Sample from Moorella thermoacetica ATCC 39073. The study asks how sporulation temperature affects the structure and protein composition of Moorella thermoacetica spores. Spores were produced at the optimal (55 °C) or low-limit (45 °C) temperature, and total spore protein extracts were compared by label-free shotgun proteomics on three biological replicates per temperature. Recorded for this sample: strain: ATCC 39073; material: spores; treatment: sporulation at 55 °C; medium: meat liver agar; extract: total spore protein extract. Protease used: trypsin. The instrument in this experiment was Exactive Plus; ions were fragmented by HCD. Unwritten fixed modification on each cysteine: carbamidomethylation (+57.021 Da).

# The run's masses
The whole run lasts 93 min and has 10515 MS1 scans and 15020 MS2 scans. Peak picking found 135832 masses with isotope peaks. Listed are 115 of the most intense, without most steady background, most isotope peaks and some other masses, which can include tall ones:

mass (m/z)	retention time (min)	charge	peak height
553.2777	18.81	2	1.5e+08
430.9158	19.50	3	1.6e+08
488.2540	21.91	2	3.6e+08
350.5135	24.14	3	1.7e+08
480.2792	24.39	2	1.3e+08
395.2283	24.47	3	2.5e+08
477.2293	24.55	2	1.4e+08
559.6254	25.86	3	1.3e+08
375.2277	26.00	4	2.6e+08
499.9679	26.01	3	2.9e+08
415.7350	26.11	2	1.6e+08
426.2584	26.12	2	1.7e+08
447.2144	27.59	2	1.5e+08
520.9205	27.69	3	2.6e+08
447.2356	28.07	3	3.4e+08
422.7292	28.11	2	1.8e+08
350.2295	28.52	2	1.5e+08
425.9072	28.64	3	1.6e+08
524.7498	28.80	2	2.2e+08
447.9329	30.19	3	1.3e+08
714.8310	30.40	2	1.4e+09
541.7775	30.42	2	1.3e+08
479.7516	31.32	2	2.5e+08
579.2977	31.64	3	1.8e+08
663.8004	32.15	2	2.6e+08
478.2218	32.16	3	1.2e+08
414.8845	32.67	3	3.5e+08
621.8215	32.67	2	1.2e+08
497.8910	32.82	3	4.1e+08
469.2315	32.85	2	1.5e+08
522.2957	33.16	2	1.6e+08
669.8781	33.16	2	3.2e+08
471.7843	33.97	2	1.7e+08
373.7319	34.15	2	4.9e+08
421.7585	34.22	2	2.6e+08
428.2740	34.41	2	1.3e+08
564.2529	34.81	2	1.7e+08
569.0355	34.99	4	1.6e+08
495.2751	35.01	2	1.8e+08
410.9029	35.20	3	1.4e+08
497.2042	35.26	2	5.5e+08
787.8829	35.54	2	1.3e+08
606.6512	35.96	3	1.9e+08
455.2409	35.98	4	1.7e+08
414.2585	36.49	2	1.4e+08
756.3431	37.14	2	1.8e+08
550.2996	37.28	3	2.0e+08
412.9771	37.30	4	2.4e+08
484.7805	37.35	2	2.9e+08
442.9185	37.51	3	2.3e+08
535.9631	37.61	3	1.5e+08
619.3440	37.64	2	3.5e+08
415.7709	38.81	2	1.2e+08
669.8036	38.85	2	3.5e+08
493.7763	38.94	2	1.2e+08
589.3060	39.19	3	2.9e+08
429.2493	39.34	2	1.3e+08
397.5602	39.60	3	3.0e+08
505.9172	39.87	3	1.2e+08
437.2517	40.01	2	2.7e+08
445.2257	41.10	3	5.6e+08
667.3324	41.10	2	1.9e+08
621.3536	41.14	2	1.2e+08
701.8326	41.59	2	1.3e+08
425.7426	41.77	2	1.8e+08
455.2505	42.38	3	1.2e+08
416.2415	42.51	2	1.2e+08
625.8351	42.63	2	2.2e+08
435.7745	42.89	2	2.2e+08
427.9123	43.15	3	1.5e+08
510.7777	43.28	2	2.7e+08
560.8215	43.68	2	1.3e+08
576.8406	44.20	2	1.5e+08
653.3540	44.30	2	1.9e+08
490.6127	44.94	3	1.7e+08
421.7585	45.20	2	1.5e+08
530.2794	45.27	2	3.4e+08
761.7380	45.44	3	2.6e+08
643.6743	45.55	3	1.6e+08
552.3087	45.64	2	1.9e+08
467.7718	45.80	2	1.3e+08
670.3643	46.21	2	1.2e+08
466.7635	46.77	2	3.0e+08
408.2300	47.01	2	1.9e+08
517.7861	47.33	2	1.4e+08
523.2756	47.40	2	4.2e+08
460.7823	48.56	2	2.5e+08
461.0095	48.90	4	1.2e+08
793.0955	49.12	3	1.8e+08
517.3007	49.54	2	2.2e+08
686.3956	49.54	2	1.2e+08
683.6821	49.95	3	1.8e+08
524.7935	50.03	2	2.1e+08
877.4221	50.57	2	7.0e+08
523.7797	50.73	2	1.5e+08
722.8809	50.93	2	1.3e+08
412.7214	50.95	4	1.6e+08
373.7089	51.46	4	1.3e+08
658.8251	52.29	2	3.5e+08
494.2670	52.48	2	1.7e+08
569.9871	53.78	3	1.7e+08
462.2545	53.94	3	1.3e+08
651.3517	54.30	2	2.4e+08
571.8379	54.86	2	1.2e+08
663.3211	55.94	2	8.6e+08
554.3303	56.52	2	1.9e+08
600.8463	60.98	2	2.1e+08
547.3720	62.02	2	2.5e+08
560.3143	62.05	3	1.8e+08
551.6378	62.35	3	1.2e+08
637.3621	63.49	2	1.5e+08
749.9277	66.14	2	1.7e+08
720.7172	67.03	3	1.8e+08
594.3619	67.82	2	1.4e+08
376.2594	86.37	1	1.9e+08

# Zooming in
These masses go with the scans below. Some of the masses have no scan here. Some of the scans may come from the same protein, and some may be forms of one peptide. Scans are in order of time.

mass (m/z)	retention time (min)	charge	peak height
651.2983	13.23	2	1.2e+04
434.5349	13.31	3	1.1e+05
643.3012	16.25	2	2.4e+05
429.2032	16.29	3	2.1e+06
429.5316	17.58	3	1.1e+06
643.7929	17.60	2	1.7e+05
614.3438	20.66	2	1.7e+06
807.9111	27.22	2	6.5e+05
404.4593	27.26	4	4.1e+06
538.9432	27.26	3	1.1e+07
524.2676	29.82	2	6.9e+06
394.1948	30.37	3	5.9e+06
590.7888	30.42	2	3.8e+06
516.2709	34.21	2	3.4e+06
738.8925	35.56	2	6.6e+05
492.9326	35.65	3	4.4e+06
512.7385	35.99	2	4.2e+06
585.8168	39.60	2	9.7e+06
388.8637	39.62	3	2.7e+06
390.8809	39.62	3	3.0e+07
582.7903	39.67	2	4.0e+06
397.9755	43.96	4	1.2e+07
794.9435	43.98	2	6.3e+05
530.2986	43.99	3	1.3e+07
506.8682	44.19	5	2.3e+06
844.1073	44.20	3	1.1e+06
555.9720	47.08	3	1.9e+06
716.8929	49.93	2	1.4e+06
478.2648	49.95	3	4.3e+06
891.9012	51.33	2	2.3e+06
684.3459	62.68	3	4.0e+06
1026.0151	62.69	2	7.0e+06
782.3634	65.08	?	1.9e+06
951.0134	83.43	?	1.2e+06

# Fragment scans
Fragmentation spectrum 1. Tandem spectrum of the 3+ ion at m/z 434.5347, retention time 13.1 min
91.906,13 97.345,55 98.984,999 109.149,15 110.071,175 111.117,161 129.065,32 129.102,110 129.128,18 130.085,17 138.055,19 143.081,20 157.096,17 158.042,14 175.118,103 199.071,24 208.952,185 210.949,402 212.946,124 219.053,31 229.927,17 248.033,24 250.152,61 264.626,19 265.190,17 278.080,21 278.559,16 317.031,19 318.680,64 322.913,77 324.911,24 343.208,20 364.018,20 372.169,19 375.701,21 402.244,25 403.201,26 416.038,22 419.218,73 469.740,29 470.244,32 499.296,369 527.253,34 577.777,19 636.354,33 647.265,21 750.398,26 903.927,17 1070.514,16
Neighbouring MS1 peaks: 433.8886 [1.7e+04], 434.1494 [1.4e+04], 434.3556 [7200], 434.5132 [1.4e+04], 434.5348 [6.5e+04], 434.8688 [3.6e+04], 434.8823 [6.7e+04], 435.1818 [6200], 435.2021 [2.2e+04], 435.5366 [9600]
Proposed sequence: M(ox)TDTSNHPNIR 0.99
Protein: 4Fe-4S ferredoxin, iron-sulfur binding protein (Moth_1194, Q2RJ81)
Fragment ions:
175.12  y1+ +R
402.24  y3+ +NI
499.30  y4+ +P
250.15  y4++
636.35  y5+ +H
318.68  y5++
750.40  y6+ +N
375.70  y6++
419.22  y7++ +S
469.74  y8++ +T
527.25  y9++ +D
577.78  y10++ +T
110.07  H immonium
470.24  y8++ iso1

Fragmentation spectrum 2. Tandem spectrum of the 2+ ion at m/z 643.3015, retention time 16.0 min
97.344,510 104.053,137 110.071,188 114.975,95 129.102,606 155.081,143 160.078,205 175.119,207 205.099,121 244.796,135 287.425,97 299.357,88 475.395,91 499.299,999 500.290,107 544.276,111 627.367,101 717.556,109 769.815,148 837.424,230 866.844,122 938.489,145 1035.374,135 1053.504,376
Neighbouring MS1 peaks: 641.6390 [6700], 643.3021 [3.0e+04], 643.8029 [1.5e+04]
Proposed sequence: MTDTSNHPNIR 0.99
Protein: 4Fe-4S ferredoxin, iron-sulfur binding protein (Moth_1194, Q2RJ81)
Fragment ions:
175.12  y1+ +R
499.30  y4+ +PNI
837.42  y7+ +SNH
938.49  y8+ +T
1053.50  y9+ +D
205.10  a2+
104.05  M immonium
110.07  H immonium

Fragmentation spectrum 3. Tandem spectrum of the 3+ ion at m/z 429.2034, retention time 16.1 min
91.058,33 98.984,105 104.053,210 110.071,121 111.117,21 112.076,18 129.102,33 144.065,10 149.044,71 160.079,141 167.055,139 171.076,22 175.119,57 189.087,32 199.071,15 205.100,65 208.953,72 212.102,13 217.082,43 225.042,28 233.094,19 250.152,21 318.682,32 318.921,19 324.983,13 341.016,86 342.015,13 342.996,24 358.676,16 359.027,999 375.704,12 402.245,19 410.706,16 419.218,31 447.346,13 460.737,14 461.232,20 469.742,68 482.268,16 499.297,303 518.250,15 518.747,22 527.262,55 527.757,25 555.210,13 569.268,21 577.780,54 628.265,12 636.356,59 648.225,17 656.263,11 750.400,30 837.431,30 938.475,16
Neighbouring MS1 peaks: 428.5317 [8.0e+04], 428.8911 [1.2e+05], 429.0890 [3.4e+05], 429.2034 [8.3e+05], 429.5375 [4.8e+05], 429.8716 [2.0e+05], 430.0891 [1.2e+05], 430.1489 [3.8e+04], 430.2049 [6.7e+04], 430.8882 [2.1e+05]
The same neutral mass as scan 2, in a different charge state and at about the same time. The peaks in common include that scan's y1+, y4+, y7+ and y8+.
Proposed sequence: MTDTSNHPNIR 0.99
Protein: 4Fe-4S ferredoxin, iron-sulfur binding protein (Moth_1194, Q2RJ81)
Fragment ions:
175.12  y1+ +R
402.25  y3+ +NI
499.30  y4+ +P
250.15  y4++
636.36  y5+ +H
318.68  y5++
750.40  y6+ +N
375.70  y6++
837.43  y7+ +S
419.22  y7++
938.48  y8+ +T
469.74  y8++
577.78  y10++ +TD
233.09  b2+ +MT
482.27  y4-NH3+
410.71  y7-NH3++
460.74  y8-H2O++
461.23  y8-NH3++
518.25  y9-H2O++
518.75  y9-NH3++
569.27  y10-NH3++
205.10  a2+
104.05  M immonium
110.07  H immonium

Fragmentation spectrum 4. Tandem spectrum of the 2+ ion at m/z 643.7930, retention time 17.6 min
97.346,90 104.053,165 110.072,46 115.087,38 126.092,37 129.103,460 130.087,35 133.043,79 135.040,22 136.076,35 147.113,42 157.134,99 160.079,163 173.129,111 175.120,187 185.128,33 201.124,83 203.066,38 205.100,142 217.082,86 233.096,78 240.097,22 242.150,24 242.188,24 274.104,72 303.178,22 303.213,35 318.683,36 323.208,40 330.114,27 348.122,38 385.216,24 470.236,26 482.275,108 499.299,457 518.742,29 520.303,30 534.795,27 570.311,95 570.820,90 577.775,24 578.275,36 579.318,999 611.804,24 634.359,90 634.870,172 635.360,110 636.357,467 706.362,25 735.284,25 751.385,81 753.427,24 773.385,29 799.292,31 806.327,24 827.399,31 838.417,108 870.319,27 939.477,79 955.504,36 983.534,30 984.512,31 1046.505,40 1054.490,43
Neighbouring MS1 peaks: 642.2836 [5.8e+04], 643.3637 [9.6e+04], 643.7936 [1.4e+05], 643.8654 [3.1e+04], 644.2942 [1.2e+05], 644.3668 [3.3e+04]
Against scan 2, this peptide measures about 0.98 Da heavier. The peaks in common include scan 2's y1+ and y4+. Moved by the same mass: scan 2's y7+ to 838.42, y9+ to 1054.49.
Proposed sequence: MTDTSN(deam)HPNIR 0.99
Protein: 4Fe-4S ferredoxin, iron-sulfur binding protein (Moth_1194, Q2RJ81)
Fragment ions:
175.12  y1+ +R
499.30  y4+ +PNI
636.36  y5+ +H
318.68  y5++
751.39  y6+ +N(deam)
838.42  y7+ +S
470.24  y8++ +T
1054.49  y9+ +D
578.28  y10++ +T
233.10  b2+ +MT
348.12  b3+ +D
385.22  y3-NH3+
482.28  y4-NH3+
518.74  y9-H2O++
330.11  b3-H2O+
205.10  a2+
104.05  M immonium
110.07  H immonium

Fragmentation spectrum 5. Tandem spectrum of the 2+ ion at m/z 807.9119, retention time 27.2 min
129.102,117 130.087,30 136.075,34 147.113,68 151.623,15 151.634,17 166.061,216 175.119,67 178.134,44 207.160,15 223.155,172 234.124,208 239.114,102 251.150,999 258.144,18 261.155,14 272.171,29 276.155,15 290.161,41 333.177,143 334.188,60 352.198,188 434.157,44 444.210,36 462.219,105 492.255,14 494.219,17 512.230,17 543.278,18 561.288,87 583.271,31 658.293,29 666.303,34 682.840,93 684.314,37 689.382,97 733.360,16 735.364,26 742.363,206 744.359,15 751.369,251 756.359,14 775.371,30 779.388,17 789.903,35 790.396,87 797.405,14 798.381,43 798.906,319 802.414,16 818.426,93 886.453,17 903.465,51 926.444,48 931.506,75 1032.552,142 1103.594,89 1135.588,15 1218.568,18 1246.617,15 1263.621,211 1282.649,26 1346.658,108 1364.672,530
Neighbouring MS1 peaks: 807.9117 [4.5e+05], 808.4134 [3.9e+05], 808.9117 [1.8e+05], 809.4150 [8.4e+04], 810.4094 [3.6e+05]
Proposed sequence: LHTCATLEKVEGEK 0.99
Protein: 4Fe-4S ferredoxin, iron-sulfur binding protein (Moth_1194, Q2RJ81)
Fragment ions:
147.11  y1+ +K
276.16  y2+ +E
333.18  y3+ +G
462.22  y4+ +E
561.29  y5+ +V
689.38  y6+ +K
818.43  y7+ +E
931.51  y8+ +L
1032.55  y9+ +T
1103.59  y10+ +A
1263.62  y11+ +C
1364.67  y12+ +T
682.84  y12++
751.37  y13++ +H
251.15  b2+ +LH
352.20  b3+ +T
512.23  b4+ +C
583.27  b5+ +A
684.31  b6+ +T
797.41  b7+ +L
926.44  b8+ +E
1282.65  b11+ +KVE
129.10  y1-H2O+
130.09  y1-NH3+
258.14  y2-H2O+
444.21  y4-H2O+
543.28  y5-H2O+
1346.66  y12-H2O+
742.36  y13-H2O++
334.19  b3-H2O+
494.22  b4-H2O+
666.30  b6-H2O+
779.39  b7-H2O+
1135.59  b10-H2O+
223.16  a2+
798.91  p-H2O++
239.11  internal-HT

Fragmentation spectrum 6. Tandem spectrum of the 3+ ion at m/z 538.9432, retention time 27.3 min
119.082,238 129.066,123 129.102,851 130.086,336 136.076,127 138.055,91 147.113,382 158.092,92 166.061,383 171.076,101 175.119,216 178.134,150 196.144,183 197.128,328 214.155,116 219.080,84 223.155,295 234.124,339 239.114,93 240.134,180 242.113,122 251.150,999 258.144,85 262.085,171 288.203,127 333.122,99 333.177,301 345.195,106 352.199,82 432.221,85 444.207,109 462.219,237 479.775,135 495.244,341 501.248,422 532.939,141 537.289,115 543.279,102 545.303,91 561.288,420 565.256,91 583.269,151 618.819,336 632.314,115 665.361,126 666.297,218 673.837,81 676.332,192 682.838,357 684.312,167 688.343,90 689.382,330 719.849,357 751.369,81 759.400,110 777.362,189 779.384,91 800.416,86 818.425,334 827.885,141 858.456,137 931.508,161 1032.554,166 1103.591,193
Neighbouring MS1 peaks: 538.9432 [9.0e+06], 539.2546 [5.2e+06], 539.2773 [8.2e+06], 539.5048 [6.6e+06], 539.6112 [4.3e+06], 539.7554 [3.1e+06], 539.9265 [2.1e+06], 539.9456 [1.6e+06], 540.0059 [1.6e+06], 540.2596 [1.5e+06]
Same neutral mass as scan 5, in a different charge state and at about the same time. Shared peaks include scan 5's y5+, y6+, y7+, y8+, y9+, y10+, y12++ and y13++.
Proposed sequence: LHTCATLEKVEGEK 0.99
Protein: 4Fe-4S ferredoxin, iron-sulfur binding protein (Moth_1194, Q2RJ81)
Fragment ions:
147.11  y1+ +K
333.18  y3+ +GE
462.22  y4+ +E
561.29  y5+ +V
689.38  y6+ +K
345.20  y6++
818.43  y7+ +E
931.51  y8+ +L
1032.55  y9+ +T
1103.59  y10+ +A
632.31  y11++ +C
682.84  y12++ +T
751.37  y13++ +H
501.25  y13+++
251.15  b2+ +LH
352.20  b3+ +T
583.27  b5+ +CA
684.31  b6+ +T
129.10  y1-H2O+
130.09  y1-NH3+
258.14  y2-H2O+
444.21  y4-H2O+
543.28  y5-H2O+
800.42  y7-H2O+
673.84  y12-H2O++
565.26  b5-H2O+
666.30  b6-H2O+
779.38  b7-H2O+
223.16  a2+
532.94  p-H2O+++
239.11  internal-HT
262.09  internal-TC
333.12  internal-TCA

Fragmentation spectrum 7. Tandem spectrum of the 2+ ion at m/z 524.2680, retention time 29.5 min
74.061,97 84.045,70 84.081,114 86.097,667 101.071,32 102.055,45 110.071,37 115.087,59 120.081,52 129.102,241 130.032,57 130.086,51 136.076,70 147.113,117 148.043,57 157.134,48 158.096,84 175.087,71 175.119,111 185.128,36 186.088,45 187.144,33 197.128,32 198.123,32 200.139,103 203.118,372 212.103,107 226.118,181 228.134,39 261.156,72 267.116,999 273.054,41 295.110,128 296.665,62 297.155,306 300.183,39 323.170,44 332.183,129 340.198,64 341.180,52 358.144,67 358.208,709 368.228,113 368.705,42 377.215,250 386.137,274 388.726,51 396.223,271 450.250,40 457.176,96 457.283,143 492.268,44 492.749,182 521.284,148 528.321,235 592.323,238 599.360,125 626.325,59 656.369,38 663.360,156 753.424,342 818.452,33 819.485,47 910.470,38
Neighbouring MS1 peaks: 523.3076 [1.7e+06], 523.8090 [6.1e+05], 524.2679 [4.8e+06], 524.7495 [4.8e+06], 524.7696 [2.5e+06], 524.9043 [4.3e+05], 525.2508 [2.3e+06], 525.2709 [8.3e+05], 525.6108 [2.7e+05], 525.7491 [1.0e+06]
Proposed sequence: M(ox)FPQAVPNK 0.99
Protein: 4Fe-4S ferredoxin, iron-sulfur binding protein (Moth_1194, Q2RJ81)
Fragment ions:
147.11  y1+ +K
261.16  y2+ +N
358.21  y3+ +P
656.37  y6+ +QAV
753.42  y7+ +P
377.22  y7++
295.11  b2+ +M(ox)F
129.10  y1-H2O+
130.09  y1-NH3+
340.20  y3-H2O+
341.18  y3-NH3+
368.71  y7-NH3++
626.33  b6-CH4SO+
267.12  a2+
492.27  p-CH4SO++
297.16  internal-PQA
396.22  internal-PQAV
84.05  Q-NH3 immonium
84.08  K-NH3 immonium
101.07  Q immonium
120.08  F immonium

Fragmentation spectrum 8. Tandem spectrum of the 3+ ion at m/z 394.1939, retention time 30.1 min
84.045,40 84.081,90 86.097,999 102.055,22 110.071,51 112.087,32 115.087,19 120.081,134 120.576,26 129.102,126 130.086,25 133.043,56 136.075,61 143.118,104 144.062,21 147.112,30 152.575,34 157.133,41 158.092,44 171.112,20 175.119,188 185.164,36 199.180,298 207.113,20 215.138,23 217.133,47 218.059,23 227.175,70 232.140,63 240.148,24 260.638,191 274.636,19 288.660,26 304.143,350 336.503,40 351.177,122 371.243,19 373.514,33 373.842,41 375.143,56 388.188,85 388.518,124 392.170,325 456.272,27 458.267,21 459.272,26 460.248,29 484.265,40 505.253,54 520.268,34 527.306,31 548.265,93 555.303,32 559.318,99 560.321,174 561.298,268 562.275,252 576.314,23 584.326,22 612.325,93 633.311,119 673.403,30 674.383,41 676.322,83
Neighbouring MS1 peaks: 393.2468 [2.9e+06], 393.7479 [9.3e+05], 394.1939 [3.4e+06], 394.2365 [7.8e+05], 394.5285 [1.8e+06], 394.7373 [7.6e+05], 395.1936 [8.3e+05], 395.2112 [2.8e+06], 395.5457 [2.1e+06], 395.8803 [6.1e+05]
Proposed sequence: RM(ox)PFAGICGR 0.99
Protein: 4Fe-4S ferredoxin, iron-sulfur binding protein (Moth_1194, Q2RJ81)
Fragment ions:
175.12  y1+ +R
232.14  y2+ +G
392.17  y3+ +C
505.25  y4+ +I
562.28  y5+ +G
633.31  y6+ +A
304.14  b2+ +RM(ox)
152.58  b2++
548.27  b4+ +PF
274.64  b4++
676.32  b6+ +AG
158.09  y1-NH3+
375.14  y3-NH3+
144.06  b2-NH3++
484.27  b4-CH4SO+
555.30  b5-CH4SO+
612.33  b6-CH4SO+
520.27  a4+
388.19  p-H2O+++
388.52  p-NH3+++
143.12  internal-GI-CO
171.11  internal-GI
218.06  internal-CG
86.10  L/I immonium
112.09  R-NH3 immonium
120.08  F immonium
133.04  C(cam) immonium

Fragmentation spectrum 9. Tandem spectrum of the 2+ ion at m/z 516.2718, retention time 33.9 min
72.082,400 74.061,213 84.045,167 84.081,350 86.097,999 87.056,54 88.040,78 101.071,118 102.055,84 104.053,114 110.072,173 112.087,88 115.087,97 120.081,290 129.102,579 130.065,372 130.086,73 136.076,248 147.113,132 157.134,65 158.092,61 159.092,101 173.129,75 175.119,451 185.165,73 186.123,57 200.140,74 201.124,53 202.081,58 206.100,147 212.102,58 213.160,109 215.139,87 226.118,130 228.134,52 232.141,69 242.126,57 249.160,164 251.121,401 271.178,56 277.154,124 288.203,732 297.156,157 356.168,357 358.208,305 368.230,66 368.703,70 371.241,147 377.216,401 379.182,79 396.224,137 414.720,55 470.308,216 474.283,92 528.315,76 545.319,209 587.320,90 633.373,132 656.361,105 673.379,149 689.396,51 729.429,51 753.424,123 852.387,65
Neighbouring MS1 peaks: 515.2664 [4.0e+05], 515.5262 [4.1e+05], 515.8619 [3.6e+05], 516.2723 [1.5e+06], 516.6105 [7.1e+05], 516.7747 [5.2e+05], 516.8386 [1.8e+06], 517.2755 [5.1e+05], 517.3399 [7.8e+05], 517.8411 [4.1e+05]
Compared with scan 7, the neutral mass is about 15.99 Da lighter. Shared peaks include that scan's y1+, y3+, y7+ and y7++.
Proposed sequence: MFPQAVPNK 0.99
Protein: 4Fe-4S ferredoxin, iron-sulfur binding protein (Moth_1194, Q2RJ81)
Fragment ions:
147.11  y1+ +K
358.21  y3+ +PN
528.32  y5+ +AV
753.42  y7+ +PQ
377.22  y7++
129.10  y1-H2O+
130.09  y1-NH3+
368.70  y7-NH3++
251.12  a2+
297.16  internal-PQA
396.22  internal-PQAV
72.08  V immonium
84.05  Q-NH3 immonium
84.08  K-NH3 immonium
87.06  N immonium
101.07  Q immonium
104.05  M immonium
120.08  F immonium

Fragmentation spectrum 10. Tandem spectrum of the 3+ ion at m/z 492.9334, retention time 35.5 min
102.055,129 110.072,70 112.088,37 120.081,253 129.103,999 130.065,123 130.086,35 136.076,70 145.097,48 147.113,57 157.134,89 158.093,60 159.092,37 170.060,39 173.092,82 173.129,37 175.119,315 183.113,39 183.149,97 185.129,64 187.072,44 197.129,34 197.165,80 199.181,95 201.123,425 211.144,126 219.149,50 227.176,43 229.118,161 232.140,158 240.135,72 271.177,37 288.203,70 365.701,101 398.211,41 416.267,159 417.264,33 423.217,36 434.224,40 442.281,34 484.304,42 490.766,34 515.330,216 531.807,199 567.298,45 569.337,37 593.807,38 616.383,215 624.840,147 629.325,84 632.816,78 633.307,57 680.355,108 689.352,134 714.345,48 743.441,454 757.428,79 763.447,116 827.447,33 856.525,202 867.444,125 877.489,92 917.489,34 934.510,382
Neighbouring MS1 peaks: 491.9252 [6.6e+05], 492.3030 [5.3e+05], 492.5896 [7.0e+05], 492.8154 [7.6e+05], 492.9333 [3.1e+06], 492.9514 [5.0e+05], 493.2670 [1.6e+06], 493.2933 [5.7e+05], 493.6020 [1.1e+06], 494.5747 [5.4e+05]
Proposed sequence: VEGEKGNFTVQIR 0.99
Protein: 4Fe-4S ferredoxin, iron-sulfur binding protein (Moth_1194, Q2RJ81)
Fragment ions:
175.12  y1+ +R
288.20  y2+ +I
515.33  y4+ +VQ
616.38  y5+ +T
763.45  y6+ +F
877.49  y7+ +N
934.51  y8+ +G
531.81  y9++ +K
624.84  y11++ +GE
229.12  b2+ +VE
714.35  b7+
158.09  y1-NH3+
271.18  y2-NH3+
917.49  y8-NH3+
680.36  y12-H2O++
201.12  a2+
187.07  internal-EG
102.06  E immonium
112.09  R-NH3 immonium
120.08  F immonium

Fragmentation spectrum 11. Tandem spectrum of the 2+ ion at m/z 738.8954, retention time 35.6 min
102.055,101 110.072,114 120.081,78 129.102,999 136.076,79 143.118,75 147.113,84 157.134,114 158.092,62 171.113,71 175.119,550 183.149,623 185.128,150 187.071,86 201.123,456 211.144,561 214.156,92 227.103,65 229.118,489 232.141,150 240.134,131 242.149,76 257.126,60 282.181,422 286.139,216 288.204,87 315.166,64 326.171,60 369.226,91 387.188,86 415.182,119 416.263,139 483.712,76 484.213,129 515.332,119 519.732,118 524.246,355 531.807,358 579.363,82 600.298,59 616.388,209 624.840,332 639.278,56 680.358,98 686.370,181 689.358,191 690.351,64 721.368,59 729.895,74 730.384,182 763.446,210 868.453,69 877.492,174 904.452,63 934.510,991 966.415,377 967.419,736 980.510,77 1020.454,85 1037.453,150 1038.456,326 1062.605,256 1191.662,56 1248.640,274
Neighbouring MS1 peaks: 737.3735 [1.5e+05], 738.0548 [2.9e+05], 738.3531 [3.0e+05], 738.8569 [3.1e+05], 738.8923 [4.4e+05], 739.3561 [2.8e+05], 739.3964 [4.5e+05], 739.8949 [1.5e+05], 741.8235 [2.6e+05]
The same neutral mass as scan 10, in a different charge state and at about the same time. Shared peaks include that scan's y1+, y2+, y4+, y6+, y7+, y8+, y9++ and y11++.
Proposed sequence: VEGEKGNFTVQIR 0.99
Protein: 4Fe-4S ferredoxin, iron-sulfur binding protein (Moth_1194, Q2RJ81)
Fragment ions:
175.12  y1+ +R
288.20  y2+ +I
416.26  y3+ +Q
515.33  y4+ +V
763.45  y6+ +FT
877.49  y7+ +N
934.51  y8+ +G
1062.61  y9+ +K
531.81  y9++
1191.66  y10+ +E
624.84  y11++ +G
689.36  y12++ +E
229.12  b2+ +VE
286.14  b3+ +G
415.18  b4+ +E
600.30  b6+ +KG
158.09  y1-NH3+
680.36  y12-H2O++
201.12  a2+
387.19  a4+
729.90  p-H2O++
730.38  p-NH3++
187.07  internal-EG
214.16  internal-QI-CO
242.15  internal-QI
315.17  internal-GEK
102.06  E immonium
120.08  F immonium

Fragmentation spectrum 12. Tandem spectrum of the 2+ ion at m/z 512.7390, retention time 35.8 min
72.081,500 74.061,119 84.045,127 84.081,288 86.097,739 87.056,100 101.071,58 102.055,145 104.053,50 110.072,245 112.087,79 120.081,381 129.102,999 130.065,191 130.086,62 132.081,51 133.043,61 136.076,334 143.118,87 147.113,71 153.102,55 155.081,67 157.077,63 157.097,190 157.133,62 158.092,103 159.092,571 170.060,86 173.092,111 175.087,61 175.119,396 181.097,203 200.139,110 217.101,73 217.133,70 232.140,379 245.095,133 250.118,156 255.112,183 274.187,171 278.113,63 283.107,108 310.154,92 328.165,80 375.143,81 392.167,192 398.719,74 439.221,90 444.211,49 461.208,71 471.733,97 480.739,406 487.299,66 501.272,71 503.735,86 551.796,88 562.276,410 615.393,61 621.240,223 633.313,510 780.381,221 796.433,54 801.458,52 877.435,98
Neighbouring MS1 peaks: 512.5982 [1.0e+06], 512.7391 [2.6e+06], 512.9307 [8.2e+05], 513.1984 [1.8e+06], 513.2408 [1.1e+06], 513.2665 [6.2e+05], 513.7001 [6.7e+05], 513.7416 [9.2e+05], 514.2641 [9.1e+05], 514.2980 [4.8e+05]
Against scan 8, this peptide measures about 156.10 Da lighter. Shared peaks include that scan's y1+, y2+ and y5+. Shifted by that mass: that scan's b4+ to 392.17 (b3+ here).
Proposed sequence: M(ox)PFAGICGR 0.99
Protein: 4Fe-4S ferredoxin, iron-sulfur binding protein (Moth_1194, Q2RJ81)
Fragment ions:
175.12  y1+ +R
232.14  y2+ +G
562.28  y5+ +GIC
780.38  y7+ +FA
877.44  y8+ +P
439.22  y8++
245.10  b2+ +M(ox)P
392.17  b3+ +F
158.09  y1-NH3+
375.14  y3-NH3+
181.10  b2-CH4SO+
328.17  b3-CH4SO+
217.10  a2+
480.74  p-CH4SO++
503.74  p-H2O++
86.10  L/I immonium
104.05  M immonium
112.09  R-NH3 immonium
120.08  F immonium
133.04  C(cam) immonium

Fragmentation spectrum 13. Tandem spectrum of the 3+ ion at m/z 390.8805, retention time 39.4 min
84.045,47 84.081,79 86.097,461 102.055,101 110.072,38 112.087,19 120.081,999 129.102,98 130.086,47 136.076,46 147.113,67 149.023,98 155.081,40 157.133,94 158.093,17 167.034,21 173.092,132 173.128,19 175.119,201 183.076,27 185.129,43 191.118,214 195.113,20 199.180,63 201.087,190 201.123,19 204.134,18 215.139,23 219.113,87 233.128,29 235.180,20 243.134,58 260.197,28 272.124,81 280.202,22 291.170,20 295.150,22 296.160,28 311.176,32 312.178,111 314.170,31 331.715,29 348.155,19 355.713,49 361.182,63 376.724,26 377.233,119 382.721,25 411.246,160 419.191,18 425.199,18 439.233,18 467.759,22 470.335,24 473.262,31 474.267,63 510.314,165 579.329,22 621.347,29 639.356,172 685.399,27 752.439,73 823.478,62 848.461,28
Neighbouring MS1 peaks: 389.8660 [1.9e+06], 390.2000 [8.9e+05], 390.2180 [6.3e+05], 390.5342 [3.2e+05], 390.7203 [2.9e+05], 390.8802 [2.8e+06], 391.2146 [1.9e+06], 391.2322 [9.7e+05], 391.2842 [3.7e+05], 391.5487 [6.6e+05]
Proposed sequence: FAEALEVVHR 0.99
Protein: 4Fe-4S ferredoxin, iron-sulfur binding protein (Moth_1194, Q2RJ81)
Fragment ions:
175.12  y1+ +R
312.18  y2+ +H
411.25  y3+ +V
510.31  y4+ +V
639.36  y5+ +E
752.44  y6+ +L
376.72  y6++
823.48  y7+ +A
219.11  b2+ +FA
348.16  b3+ +E
419.19  b4+ +A
158.09  y1-NH3+
295.15  y2-NH3+
621.35  y5-H2O+
311.18  y5-H2O++
467.76  y8-H2O++
191.12  a2+
157.13  internal-AL-CO
173.09  internal-AE-CO
183.08  internal-AE-H2O
185.13  internal-AL
201.09  internal-AE
215.14  internal-LE-CO
243.13  internal-LE
272.12  internal-AEA
296.16  internal-EAL-H2O
314.17  internal-EAL
84.05  E-H2O immonium
86.10  L/I immonium
102.06  E immonium
110.07  H immonium
112.09  R-NH3 immonium
120.08  F immonium

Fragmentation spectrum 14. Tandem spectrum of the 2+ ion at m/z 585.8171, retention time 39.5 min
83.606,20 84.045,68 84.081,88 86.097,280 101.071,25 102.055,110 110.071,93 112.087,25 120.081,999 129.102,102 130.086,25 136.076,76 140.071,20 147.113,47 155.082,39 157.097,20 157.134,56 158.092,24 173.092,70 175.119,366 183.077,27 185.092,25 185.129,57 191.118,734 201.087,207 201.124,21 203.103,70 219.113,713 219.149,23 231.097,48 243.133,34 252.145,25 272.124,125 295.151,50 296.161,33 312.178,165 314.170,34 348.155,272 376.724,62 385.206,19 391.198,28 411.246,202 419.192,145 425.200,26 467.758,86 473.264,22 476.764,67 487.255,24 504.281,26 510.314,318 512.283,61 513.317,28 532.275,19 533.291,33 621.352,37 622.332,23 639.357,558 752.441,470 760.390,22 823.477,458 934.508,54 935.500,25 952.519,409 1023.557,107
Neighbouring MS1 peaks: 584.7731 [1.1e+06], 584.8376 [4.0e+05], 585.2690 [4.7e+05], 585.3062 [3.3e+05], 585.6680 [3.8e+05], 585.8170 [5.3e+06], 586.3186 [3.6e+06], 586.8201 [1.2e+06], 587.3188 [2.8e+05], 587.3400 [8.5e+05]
Same neutral mass as scan 13, at another charge and at about the same time. The peaks in common include that scan's y1+, y2+, y3+, y4+, y5+, y6+, y6++ and y7+.
Proposed sequence: FAEALEVVHR 0.99
Protein: 4Fe-4S ferredoxin, iron-sulfur binding protein (Moth_1194, Q2RJ81)
Fragment ions:
175.12  y1+ +R
312.18  y2+ +H
411.25  y3+ +V
510.31  y4+ +V
639.36  y5+ +E
752.44  y6+ +L
376.72  y6++
823.48  y7+ +A
952.52  y8+ +E
476.76  y8++
1023.56  y9+ +A
512.28  y9++
219.11  b2+ +FA
348.16  b3+ +E
419.19  b4+ +A
532.28  b5+ +L
760.39  b7+ +EV
158.09  y1-NH3+
295.15  y2-NH3+
621.35  y5-H2O+
622.33  y5-NH3+
934.51  y8-H2O+
935.50  y8-NH3+
467.76  y8-H2O++
191.12  a2+
391.20  a4+
504.28  a5+
157.13  internal-AL-CO
173.09  internal-AE-CO
183.08  internal-AE-H2O
185.13  internal-AL
201.09  internal-AE
243.13  internal-LE
272.12  internal-AEA
296.16  internal-EAL-H2O
314.17  internal-EAL
385.21  internal-AEAL
84.05  E-H2O immonium
86.10  L/I immonium
102.06  E immonium
110.07  H immonium
112.09  R-NH3 immonium
120.08  F immonium

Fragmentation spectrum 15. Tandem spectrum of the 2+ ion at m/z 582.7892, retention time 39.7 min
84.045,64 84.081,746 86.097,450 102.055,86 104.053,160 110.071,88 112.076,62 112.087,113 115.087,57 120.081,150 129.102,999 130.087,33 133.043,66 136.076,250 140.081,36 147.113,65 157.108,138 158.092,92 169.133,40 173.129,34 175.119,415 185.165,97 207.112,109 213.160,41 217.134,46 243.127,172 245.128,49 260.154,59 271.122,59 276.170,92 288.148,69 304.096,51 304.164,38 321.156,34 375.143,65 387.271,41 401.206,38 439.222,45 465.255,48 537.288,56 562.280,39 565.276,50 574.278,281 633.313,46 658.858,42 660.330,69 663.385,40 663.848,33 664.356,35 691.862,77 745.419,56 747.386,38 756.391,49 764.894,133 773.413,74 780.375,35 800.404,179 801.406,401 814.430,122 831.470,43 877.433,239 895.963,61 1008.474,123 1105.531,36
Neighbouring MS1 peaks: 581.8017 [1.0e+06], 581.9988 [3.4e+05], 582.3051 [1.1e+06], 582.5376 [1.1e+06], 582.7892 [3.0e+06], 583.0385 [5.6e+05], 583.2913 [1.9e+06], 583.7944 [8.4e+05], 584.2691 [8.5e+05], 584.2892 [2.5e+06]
Relative to scan 8, this peptide measures about 16.00 Da lighter. The peaks in common include that scan's y1+, y5+ and y6+. Moved by the same mass: scan 8's b2+ to 288.15, b6+ to 660.33.
Proposed sequence: RMPFAGICGR 0.99
Protein: 4Fe-4S ferredoxin, iron-sulfur binding protein (Moth_1194, Q2RJ81)
Fragment ions:
175.12  y1+ +R
562.28  y5+
633.31  y6+ +A
780.38  y7+ +F
877.43  y8+ +P
439.22  y8++
1008.47  y9+ +M
288.15  b2+ +RM
660.33  b6+
773.41  b7+ +I
157.11  y1-H2O+
158.09  y1-NH3+
375.14  y3-NH3+
271.12  b2-NH3+
756.39  b7-NH3+
260.15  a2+
745.42  a7+
574.28  p-NH3++
86.10  L/I immonium
104.05  M immonium
112.09  R-NH3 immonium
120.08  F immonium
133.04  C(cam) immonium

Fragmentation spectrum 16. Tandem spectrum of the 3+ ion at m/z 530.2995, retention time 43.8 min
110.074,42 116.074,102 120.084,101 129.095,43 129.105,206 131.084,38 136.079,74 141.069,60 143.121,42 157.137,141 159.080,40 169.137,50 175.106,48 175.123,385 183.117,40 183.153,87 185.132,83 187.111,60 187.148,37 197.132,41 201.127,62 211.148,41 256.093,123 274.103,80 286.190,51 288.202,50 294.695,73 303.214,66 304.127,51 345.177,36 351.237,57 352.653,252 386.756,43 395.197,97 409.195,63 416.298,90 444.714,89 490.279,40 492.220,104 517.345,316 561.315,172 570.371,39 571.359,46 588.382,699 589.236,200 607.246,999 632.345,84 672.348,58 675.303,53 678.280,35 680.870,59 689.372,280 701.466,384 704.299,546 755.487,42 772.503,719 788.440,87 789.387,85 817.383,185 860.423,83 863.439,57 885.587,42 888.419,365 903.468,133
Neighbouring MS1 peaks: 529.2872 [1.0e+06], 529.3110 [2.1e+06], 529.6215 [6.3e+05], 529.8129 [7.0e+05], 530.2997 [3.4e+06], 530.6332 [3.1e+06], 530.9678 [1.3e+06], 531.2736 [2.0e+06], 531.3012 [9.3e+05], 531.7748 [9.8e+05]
Proposed sequence: GRYDDPIAIATLKR 0.99
Protein: 4Fe-4S ferredoxin, iron-sulfur binding protein (Moth_1194, Q2RJ81)
Fragment ions:
303.21  y2+ +KR
416.30  y3+ +L
517.35  y4+ +T
588.38  y5+ +A
294.70  y5++
701.47  y6+ +I
351.24  y6++
772.50  y7+ +A
386.76  y7++
885.59  y8+ +I
492.22  b4+
607.25  b5+ +D
304.13  b5++
704.30  b6+ +P
352.65  b6++
817.38  b7+ +I
409.20  b7++
888.42  b8+ +A
444.71  b8++
286.19  y2-NH3+
570.37  y5-H2O+
571.36  y5-NH3+
589.24  b5-H2O+
789.39  a7+
860.42  a8+

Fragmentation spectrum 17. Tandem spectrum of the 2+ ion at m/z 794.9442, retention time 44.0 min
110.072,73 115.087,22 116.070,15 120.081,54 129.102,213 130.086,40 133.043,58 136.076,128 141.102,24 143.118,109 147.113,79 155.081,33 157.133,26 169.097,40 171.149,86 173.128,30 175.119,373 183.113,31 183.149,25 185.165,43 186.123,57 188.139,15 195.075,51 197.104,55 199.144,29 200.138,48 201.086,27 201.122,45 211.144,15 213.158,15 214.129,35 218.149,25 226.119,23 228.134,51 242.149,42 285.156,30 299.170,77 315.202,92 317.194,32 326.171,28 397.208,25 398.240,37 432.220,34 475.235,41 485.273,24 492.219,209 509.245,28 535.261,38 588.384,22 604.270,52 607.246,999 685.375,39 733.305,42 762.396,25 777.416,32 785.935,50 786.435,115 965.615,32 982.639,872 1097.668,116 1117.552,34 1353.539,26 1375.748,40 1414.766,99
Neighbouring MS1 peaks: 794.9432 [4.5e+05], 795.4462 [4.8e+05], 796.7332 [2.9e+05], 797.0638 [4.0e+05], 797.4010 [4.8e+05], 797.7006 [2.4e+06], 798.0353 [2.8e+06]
The same neutral mass as scan 16, in a different charge state and at about the same time. Shared peaks include that scan's b4+, b5+ and y5+.
Proposed sequence: GRYDDPIAIATLKR 0.90
Protein: 4Fe-4S ferredoxin, iron-sulfur binding protein (Moth_1194, Q2RJ81)
Fragment ions:
175.12  y1+ +R
588.38  y5+
982.64  y9+
1097.67  y10+ +D
1375.75  y12+ +YD
214.13  b2+ +GR
492.22  b4+ +YD
607.25  b5+ +D
1414.77  b13+
965.62  y9-NH3+
197.10  b2-NH3+
785.94  p-H2O++
786.44  p-NH3++
183.15  internal-PI-CO
211.14  internal-PI
326.17  internal-DPI
397.21  internal-DPIA
136.08  Y immonium

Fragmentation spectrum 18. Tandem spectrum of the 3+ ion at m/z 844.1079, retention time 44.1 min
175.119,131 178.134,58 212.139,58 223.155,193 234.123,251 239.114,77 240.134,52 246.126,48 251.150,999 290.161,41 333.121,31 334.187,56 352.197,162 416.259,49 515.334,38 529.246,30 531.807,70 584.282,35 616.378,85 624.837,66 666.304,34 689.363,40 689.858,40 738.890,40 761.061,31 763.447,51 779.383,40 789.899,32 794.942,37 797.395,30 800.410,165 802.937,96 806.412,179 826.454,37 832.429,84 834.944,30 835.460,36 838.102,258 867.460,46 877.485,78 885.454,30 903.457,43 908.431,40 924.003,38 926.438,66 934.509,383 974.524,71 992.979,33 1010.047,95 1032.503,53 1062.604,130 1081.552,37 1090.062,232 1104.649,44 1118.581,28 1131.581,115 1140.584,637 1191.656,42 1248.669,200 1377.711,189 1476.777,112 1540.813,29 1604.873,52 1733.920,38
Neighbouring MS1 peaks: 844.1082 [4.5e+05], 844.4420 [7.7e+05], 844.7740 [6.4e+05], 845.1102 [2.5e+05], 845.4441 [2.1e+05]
Relative to scan 5, this peptide measures about 915.49 Da heavier. Shared peaks include scan 5's b2+, b3+, b7+ and b8+. Moved by the same mass: scan 5's y1+ to 1062.60 (y9+ here), y2+ to 1191.66 (y10+ here), y3+ to 1248.67 (y11+ here), y4+ to 1377.71 (y12+ here), y5+ to 1476.78 (y13+ here).
Proposed sequence: LHTCATLEKVEGEKGNFTVQIR 0.99
Protein: 4Fe-4S ferredoxin, iron-sulfur binding protein (Moth_1194, Q2RJ81)
Fragment ions:
175.12  y1+ +R
416.26  y3+ +QI
515.33  y4+ +V
616.38  y5+ +T
763.45  y6+ +F
877.49  y7+ +N
934.51  y8+ +G
1062.60  y9+ +K
531.81  y9++
1191.66  y10+ +E
1248.67  y11+ +G
624.84  y11++
1377.71  y12+ +E
689.36  y12++
1476.78  y13+ +V
738.89  y13++
1604.87  y14+ +K
802.94  y14++
1733.92  y15+ +E
867.46  y15++
924.00  y16++ +L
974.52  y17++ +T
1010.05  y18++ +A
1090.06  y19++ +C
1140.58  y20++ +T
806.41  y21+++ +H
251.15  b2+ +LH
352.20  b3+ +T
797.40  b7+
926.44  b8+ +E
1081.55  y19-NH3++
1131.58  y20-H2O++
334.19  b3-H2O+
666.30  b6-H2O+
779.38  b7-H2O+
908.43  b8-H2O+
789.90  b14-H2O++
223.16  a2+
838.10  p-H2O+++
239.11  internal-HT
333.12  internal-TCA
689.86  y12++ iso1

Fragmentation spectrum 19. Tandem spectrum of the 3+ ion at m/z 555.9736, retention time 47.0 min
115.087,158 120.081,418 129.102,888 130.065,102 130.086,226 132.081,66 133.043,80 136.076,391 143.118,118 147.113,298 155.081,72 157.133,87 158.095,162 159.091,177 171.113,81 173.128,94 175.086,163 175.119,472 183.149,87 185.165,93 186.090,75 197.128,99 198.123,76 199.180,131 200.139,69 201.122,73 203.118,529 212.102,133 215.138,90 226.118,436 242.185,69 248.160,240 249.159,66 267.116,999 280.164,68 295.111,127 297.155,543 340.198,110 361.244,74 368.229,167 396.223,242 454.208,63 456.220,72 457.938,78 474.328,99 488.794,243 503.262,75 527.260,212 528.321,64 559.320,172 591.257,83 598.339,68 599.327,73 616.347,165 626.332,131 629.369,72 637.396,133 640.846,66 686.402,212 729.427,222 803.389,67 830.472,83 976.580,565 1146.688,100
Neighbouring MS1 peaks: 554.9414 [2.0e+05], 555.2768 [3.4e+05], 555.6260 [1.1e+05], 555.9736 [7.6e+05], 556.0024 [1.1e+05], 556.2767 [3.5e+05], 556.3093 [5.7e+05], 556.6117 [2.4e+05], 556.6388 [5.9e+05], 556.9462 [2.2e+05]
Against scan 7, this peptide measures about 618.38 Da heavier. Shared peaks include that scan's b2+ and y1+. Moved by the same mass, divided by the ion's charge: scan 7's y3+ to 976.58 (y8+ here), y7++ to 686.40 (y12++ here).
Proposed sequence: M(ox)FPQAVPNKYLITK 0.99
Protein: 4Fe-4S ferredoxin, iron-sulfur binding protein (Moth_1194, Q2RJ81)
Fragment ions:
147.11  y1+ +K
248.16  y2+ +T
361.24  y3+ +I
474.33  y4+ +L
637.40  y5+ +Y
976.58  y8+ +PNK
488.79  y8++
1146.69  y10+ +AV
686.40  y12++ +PQ
457.94  y12+++
295.11  b2+ +M(ox)F
591.26  b5+ +PQA
129.10  y1-H2O+
130.09  y1-NH3+
629.37  y11-NH3++
456.22  b4-CH4SO+
527.26  b5-CH4SO+
626.33  b6-CH4SO+
267.12  a2+
297.16  internal-PQA
340.20  internal-PNK
396.22  internal-PQAV
503.26  internal-PNKY
616.35  internal-PNKYL
729.43  internal-PNKYLI
120.08  F immonium
136.08  Y immonium

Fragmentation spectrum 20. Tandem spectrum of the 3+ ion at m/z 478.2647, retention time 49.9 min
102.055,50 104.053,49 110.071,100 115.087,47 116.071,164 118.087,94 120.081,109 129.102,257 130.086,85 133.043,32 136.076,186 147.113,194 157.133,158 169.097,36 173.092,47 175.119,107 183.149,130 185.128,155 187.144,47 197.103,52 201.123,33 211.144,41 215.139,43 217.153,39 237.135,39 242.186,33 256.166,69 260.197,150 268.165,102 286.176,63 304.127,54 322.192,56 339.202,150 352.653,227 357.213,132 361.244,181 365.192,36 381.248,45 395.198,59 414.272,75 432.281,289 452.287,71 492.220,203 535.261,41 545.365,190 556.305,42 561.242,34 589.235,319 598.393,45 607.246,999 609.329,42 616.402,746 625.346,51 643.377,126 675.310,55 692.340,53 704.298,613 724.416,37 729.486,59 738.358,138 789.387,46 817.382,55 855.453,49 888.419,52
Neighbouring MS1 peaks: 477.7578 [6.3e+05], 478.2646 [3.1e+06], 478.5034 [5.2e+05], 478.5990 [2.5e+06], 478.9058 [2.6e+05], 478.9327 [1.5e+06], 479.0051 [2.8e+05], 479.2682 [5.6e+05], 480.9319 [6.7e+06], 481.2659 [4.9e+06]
Compared with scan 17, this peptide measures about 156.10 Da lighter. Shared peaks include scan 17's b4+ and b5+. Moved by the same mass: scan 17's y5+ to 432.28 (y4+ here).
Proposed sequence: GRYDDPIAIATLK 0.99
Protein: 4Fe-4S ferredoxin, iron-sulfur binding protein (Moth_1194, Q2RJ81)
Fragment ions:
147.11  y1+ +K
260.20  y2+ +L
361.24  y3+ +T
432.28  y4+ +A
545.37  y5+ +I
616.40  y6+ +A
729.49  y7+ +I
492.22  b4+
607.25  b5+ +D
304.13  b5++
704.30  b6+ +P
352.65  b6++
817.38  b7+ +I
888.42  b8+ +A
129.10  y1-H2O+
130.09  y1-NH3+
242.19  y2-H2O+
414.27  y4-H2O+
598.39  y6-H2O+
197.10  b2-NH3+
589.24  b5-H2O+
789.39  a7+
157.13  internal-IA-CO
173.09  internal-AT
183.15  internal-PI-CO
185.13  internal-IA
187.14  internal-TL-CO
211.14  internal-PI
215.14  internal-TL
256.17  internal-AIA
268.17  internal-IAT-H2O
286.18  internal-IAT
357.21  internal-AIAT
136.08  Y immonium

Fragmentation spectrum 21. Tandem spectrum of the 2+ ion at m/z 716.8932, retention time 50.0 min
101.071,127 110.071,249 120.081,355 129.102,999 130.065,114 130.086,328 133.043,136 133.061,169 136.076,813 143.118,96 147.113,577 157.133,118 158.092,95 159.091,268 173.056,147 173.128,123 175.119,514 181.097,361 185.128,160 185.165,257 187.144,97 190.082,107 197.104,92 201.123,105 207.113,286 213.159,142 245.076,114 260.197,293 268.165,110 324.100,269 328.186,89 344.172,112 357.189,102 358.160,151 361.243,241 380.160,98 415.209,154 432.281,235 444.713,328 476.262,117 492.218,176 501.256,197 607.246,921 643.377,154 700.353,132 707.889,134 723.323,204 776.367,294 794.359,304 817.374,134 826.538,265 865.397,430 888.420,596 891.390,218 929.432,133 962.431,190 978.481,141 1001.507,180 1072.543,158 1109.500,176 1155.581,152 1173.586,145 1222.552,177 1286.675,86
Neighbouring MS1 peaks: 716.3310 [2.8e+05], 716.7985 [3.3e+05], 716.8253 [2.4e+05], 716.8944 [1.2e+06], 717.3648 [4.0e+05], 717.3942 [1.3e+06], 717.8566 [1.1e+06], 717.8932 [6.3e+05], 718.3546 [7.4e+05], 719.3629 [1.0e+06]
Same neutral mass as scan 20, in a different charge state and at about the same time. Recurring here: scan 20's b4+, b5+, b8+, y1+, y2+, y3+ and y4+.
Proposed sequence: GRYDDPIAIATLK 0.99
Protein: 4Fe-4S ferredoxin, iron-sulfur binding protein (Moth_1194, Q2RJ81)
Fragment ions:
147.11  y1+ +K
260.20  y2+ +L
361.24  y3+ +T
432.28  y4+ +A
826.54  y8+
492.22  b4+
607.25  b5+ +D
888.42  b8+ +PIA
444.71  b8++
1001.51  b9+ +I
501.26  b9++
1072.54  b10+ +A
1173.59  b11+ +T
1286.68  b12+ +L
129.10  y1-H2O+
130.09  y1-NH3+
197.10  b2-NH3+
1155.58  b11-H2O+
707.89  p-H2O++
157.13  internal-IA-CO
185.13  internal-IA
136.08  Y immonium

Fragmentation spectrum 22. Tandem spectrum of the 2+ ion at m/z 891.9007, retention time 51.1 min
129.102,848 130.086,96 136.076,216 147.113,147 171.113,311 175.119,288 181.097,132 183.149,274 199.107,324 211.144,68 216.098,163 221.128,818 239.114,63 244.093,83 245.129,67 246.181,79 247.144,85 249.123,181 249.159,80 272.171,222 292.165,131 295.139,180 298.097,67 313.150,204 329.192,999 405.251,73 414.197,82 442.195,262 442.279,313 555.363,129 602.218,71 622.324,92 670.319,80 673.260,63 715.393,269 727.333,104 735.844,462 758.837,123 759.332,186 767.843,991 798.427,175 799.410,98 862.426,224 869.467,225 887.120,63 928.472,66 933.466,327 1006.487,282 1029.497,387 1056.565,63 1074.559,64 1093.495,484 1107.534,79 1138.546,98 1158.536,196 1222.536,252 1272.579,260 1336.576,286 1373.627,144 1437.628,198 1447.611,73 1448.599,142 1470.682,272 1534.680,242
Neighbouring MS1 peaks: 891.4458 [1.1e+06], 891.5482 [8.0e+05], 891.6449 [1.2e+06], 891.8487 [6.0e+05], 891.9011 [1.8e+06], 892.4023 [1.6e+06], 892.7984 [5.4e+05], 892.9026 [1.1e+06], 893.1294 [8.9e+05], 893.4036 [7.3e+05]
Proposed sequence: TFPTNECAM(ox)CLLGPR 0.99
Protein: 4Fe-4S ferredoxin, iron-sulfur binding protein (Moth_1194, Q2RJ81)
Fragment ions:
175.12  y1+ +R
272.17  y2+ +P
329.19  y3+ +G
442.28  y4+ +L
555.36  y5+ +L
715.39  y6+ +C
862.43  y7+ +M(ox)
933.47  y8+ +A
1093.50  y9+ +C
1222.54  y10+ +E
1336.58  y11+ +N
1437.63  y12+ +T
1534.68  y13+ +P
767.84  y13++
249.12  b2+ +TF
798.43  y7-CH4SO+
869.47  y8-CH4SO+
1029.50  y9-CH4SO+
1158.54  y10-CH4SO+
1272.58  y11-CH4SO+
1373.63  y12-CH4SO+
1470.68  y13-CH4SO+
735.84  y13-CH4SO++
758.84  y13-H2O++
759.33  y13-NH3++
221.13  a2+
171.11  internal-LG
181.10  internal-PT-H2O
199.11  internal-PT
216.10  internal-TN
244.09  internal-NE
245.13  internal-FP
295.14  internal-PTN-H2O
313.15  internal-PTN
442.20  internal-PTNE
673.26  internal-PTNECA

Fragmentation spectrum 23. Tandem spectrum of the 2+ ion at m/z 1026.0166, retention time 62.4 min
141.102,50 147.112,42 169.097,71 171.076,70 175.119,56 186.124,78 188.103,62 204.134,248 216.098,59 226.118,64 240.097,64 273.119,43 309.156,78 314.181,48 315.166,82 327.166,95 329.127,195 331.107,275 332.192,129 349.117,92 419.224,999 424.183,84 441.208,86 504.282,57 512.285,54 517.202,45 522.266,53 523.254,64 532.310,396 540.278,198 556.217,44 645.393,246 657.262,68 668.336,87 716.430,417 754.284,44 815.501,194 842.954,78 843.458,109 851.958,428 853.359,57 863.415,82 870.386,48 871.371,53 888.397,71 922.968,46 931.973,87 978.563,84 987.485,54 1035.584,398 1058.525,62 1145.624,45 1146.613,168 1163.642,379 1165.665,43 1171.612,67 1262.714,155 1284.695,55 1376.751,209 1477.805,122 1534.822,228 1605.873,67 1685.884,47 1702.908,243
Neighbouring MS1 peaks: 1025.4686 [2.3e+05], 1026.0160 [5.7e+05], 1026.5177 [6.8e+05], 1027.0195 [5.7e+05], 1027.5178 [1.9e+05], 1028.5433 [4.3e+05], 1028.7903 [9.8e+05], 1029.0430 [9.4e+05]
Proposed sequence: STCPAGTNVQGYVALISQGK 0.99
Protein: 4Fe-4S ferredoxin, iron-sulfur binding protein (Moth_1194, Q2RJ81)
Fragment ions:
147.11  y1+ +K
204.13  y2+ +G
332.19  y3+ +Q
419.22  y4+ +S
532.31  y5+ +I
645.39  y6+ +L
716.43  y7+ +A
815.50  y8+ +V
978.56  y9+ +Y
1035.58  y10+ +G
1163.64  y11+ +Q
1262.71  y12+ +V
1376.75  y13+ +N
1477.81  y14+ +T
1534.82  y15+ +G
1605.87  y16+ +A
1702.91  y17+ +P
851.96  y17++
931.97  y18++ +C
349.12  b3+ +STC
517.20  b5+ +PA
888.40  b9+
186.12  y2-H2O+
314.18  y3-H2O+
315.17  y3-NH3+
1145.62  y11-H2O+
1146.61  y11-NH3+
1685.88  y17-NH3+
842.95  y17-H2O++
922.97  y18-H2O++
171.08  b2-H2O+
331.11  b3-H2O+
556.22  b6-H2O+
657.26  b7-H2O+
870.39  b9-H2O+
871.37  b9-NH3+
141.10  internal-PA-CO
169.10  internal-PA
188.10  internal-TN-CO
216.10  internal-TN
226.12  internal-PAG
273.12  internal-GTN
327.17  internal-PAGT
329.13  internal-CPA
441.21  internal-PAGTN
540.28  internal-PAGTNV
843.46  y17-H2O++ iso1

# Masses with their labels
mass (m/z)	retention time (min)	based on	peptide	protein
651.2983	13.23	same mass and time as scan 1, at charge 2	M(ox)TDTSNHPNIR	4Fe-4S ferredoxin, iron-sulfur binding protein (Q2RJ81)
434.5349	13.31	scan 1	M(ox)TDTSNHPNIR	4Fe-4S ferredoxin, iron-sulfur binding protein (Q2RJ81)
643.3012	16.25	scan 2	MTDTSNHPNIR	4Fe-4S ferredoxin, iron-sulfur binding protein (Q2RJ81)
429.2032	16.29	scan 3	MTDTSNHPNIR	4Fe-4S ferredoxin, iron-sulfur binding protein (Q2RJ81)
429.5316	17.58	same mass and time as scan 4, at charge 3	MTDTSN(deam)HPNIR	4Fe-4S ferredoxin, iron-sulfur binding protein (Q2RJ81)
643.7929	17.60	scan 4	MTDTSN(deam)HPNIR	4Fe-4S ferredoxin, iron-sulfur binding protein (Q2RJ81)
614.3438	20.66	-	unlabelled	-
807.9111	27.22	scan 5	LHTCATLEKVEGEK	4Fe-4S ferredoxin, iron-sulfur binding protein (Q2RJ81)
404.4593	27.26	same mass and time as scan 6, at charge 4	LHTCATLEKVEGEK	4Fe-4S ferredoxin, iron-sulfur binding protein (Q2RJ81)
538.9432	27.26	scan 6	LHTCATLEKVEGEK	4Fe-4S ferredoxin, iron-sulfur binding protein (Q2RJ81)
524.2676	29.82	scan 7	M(ox)FPQAVPNK	4Fe-4S ferredoxin, iron-sulfur binding protein (Q2RJ81)
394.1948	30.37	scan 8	RM(ox)PFAGICGR	4Fe-4S ferredoxin, iron-sulfur binding protein (Q2RJ81)
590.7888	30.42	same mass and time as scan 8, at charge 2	RM(ox)PFAGICGR	4Fe-4S ferredoxin, iron-sulfur binding protein (Q2RJ81)
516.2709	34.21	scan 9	MFPQAVPNK	4Fe-4S ferredoxin, iron-sulfur binding protein (Q2RJ81)
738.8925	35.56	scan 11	VEGEKGNFTVQIR	4Fe-4S ferredoxin, iron-sulfur binding protein (Q2RJ81)
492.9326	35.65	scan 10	VEGEKGNFTVQIR	4Fe-4S ferredoxin, iron-sulfur binding protein (Q2RJ81)
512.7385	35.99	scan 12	M(ox)PFAGICGR	4Fe-4S ferredoxin, iron-sulfur binding protein (Q2RJ81)
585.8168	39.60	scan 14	FAEALEVVHR	4Fe-4S ferredoxin, iron-sulfur binding protein (Q2RJ81)
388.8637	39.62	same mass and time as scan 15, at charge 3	RMPFAGICGR	4Fe-4S ferredoxin, iron-sulfur binding protein (Q2RJ81)
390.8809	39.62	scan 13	FAEALEVVHR	4Fe-4S ferredoxin, iron-sulfur binding protein (Q2RJ81)
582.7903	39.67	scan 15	RMPFAGICGR	4Fe-4S ferredoxin, iron-sulfur binding protein (Q2RJ81)
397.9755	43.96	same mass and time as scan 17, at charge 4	GRYDDPIAIATLKR	4Fe-4S ferredoxin, iron-sulfur binding protein (Q2RJ81)
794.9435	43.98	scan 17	GRYDDPIAIATLKR	4Fe-4S ferredoxin, iron-sulfur binding protein (Q2RJ81)
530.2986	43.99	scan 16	GRYDDPIAIATLKR	4Fe-4S ferredoxin, iron-sulfur binding protein (Q2RJ81)
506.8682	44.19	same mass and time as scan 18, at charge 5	LHTCATLEKVEGEKGNFTVQIR	4Fe-4S ferredoxin, iron-sulfur binding protein (Q2RJ81)
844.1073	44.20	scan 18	LHTCATLEKVEGEKGNFTVQIR	4Fe-4S ferredoxin, iron-sulfur binding protein (Q2RJ81)
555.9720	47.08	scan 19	M(ox)FPQAVPNKYLITK	4Fe-4S ferredoxin, iron-sulfur binding protein (Q2RJ81)
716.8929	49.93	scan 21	GRYDDPIAIATLK	4Fe-4S ferredoxin, iron-sulfur binding protein (Q2RJ81)
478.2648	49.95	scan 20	GRYDDPIAIATLK	4Fe-4S ferredoxin, iron-sulfur binding protein (Q2RJ81)
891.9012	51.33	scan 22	TFPTNECAM(ox)CLLGPR	4Fe-4S ferredoxin, iron-sulfur binding protein (Q2RJ81)
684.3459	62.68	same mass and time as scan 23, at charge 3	STCPAGTNVQGYVALISQGK	4Fe-4S ferredoxin, iron-sulfur binding protein (Q2RJ81)
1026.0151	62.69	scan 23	STCPAGTNVQGYVALISQGK	4Fe-4S ferredoxin, iron-sulfur binding protein (Q2RJ81)
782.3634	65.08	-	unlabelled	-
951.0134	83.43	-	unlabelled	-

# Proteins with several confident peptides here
- Scans 1, 2, 3, 4, 5, 6, 7, 8, 9, 10, 11, 12, 13, 14, 15, 16, 17, 18, 19, 20, 21, 22 and 23: 13 peptides of 4Fe-4S ferredoxin, iron-sulfur binding protein (Moth_1194, Q2RJ81). These scans cover residues 56-103, 145-158, 166-205 and 218-231 of its 1487 residues.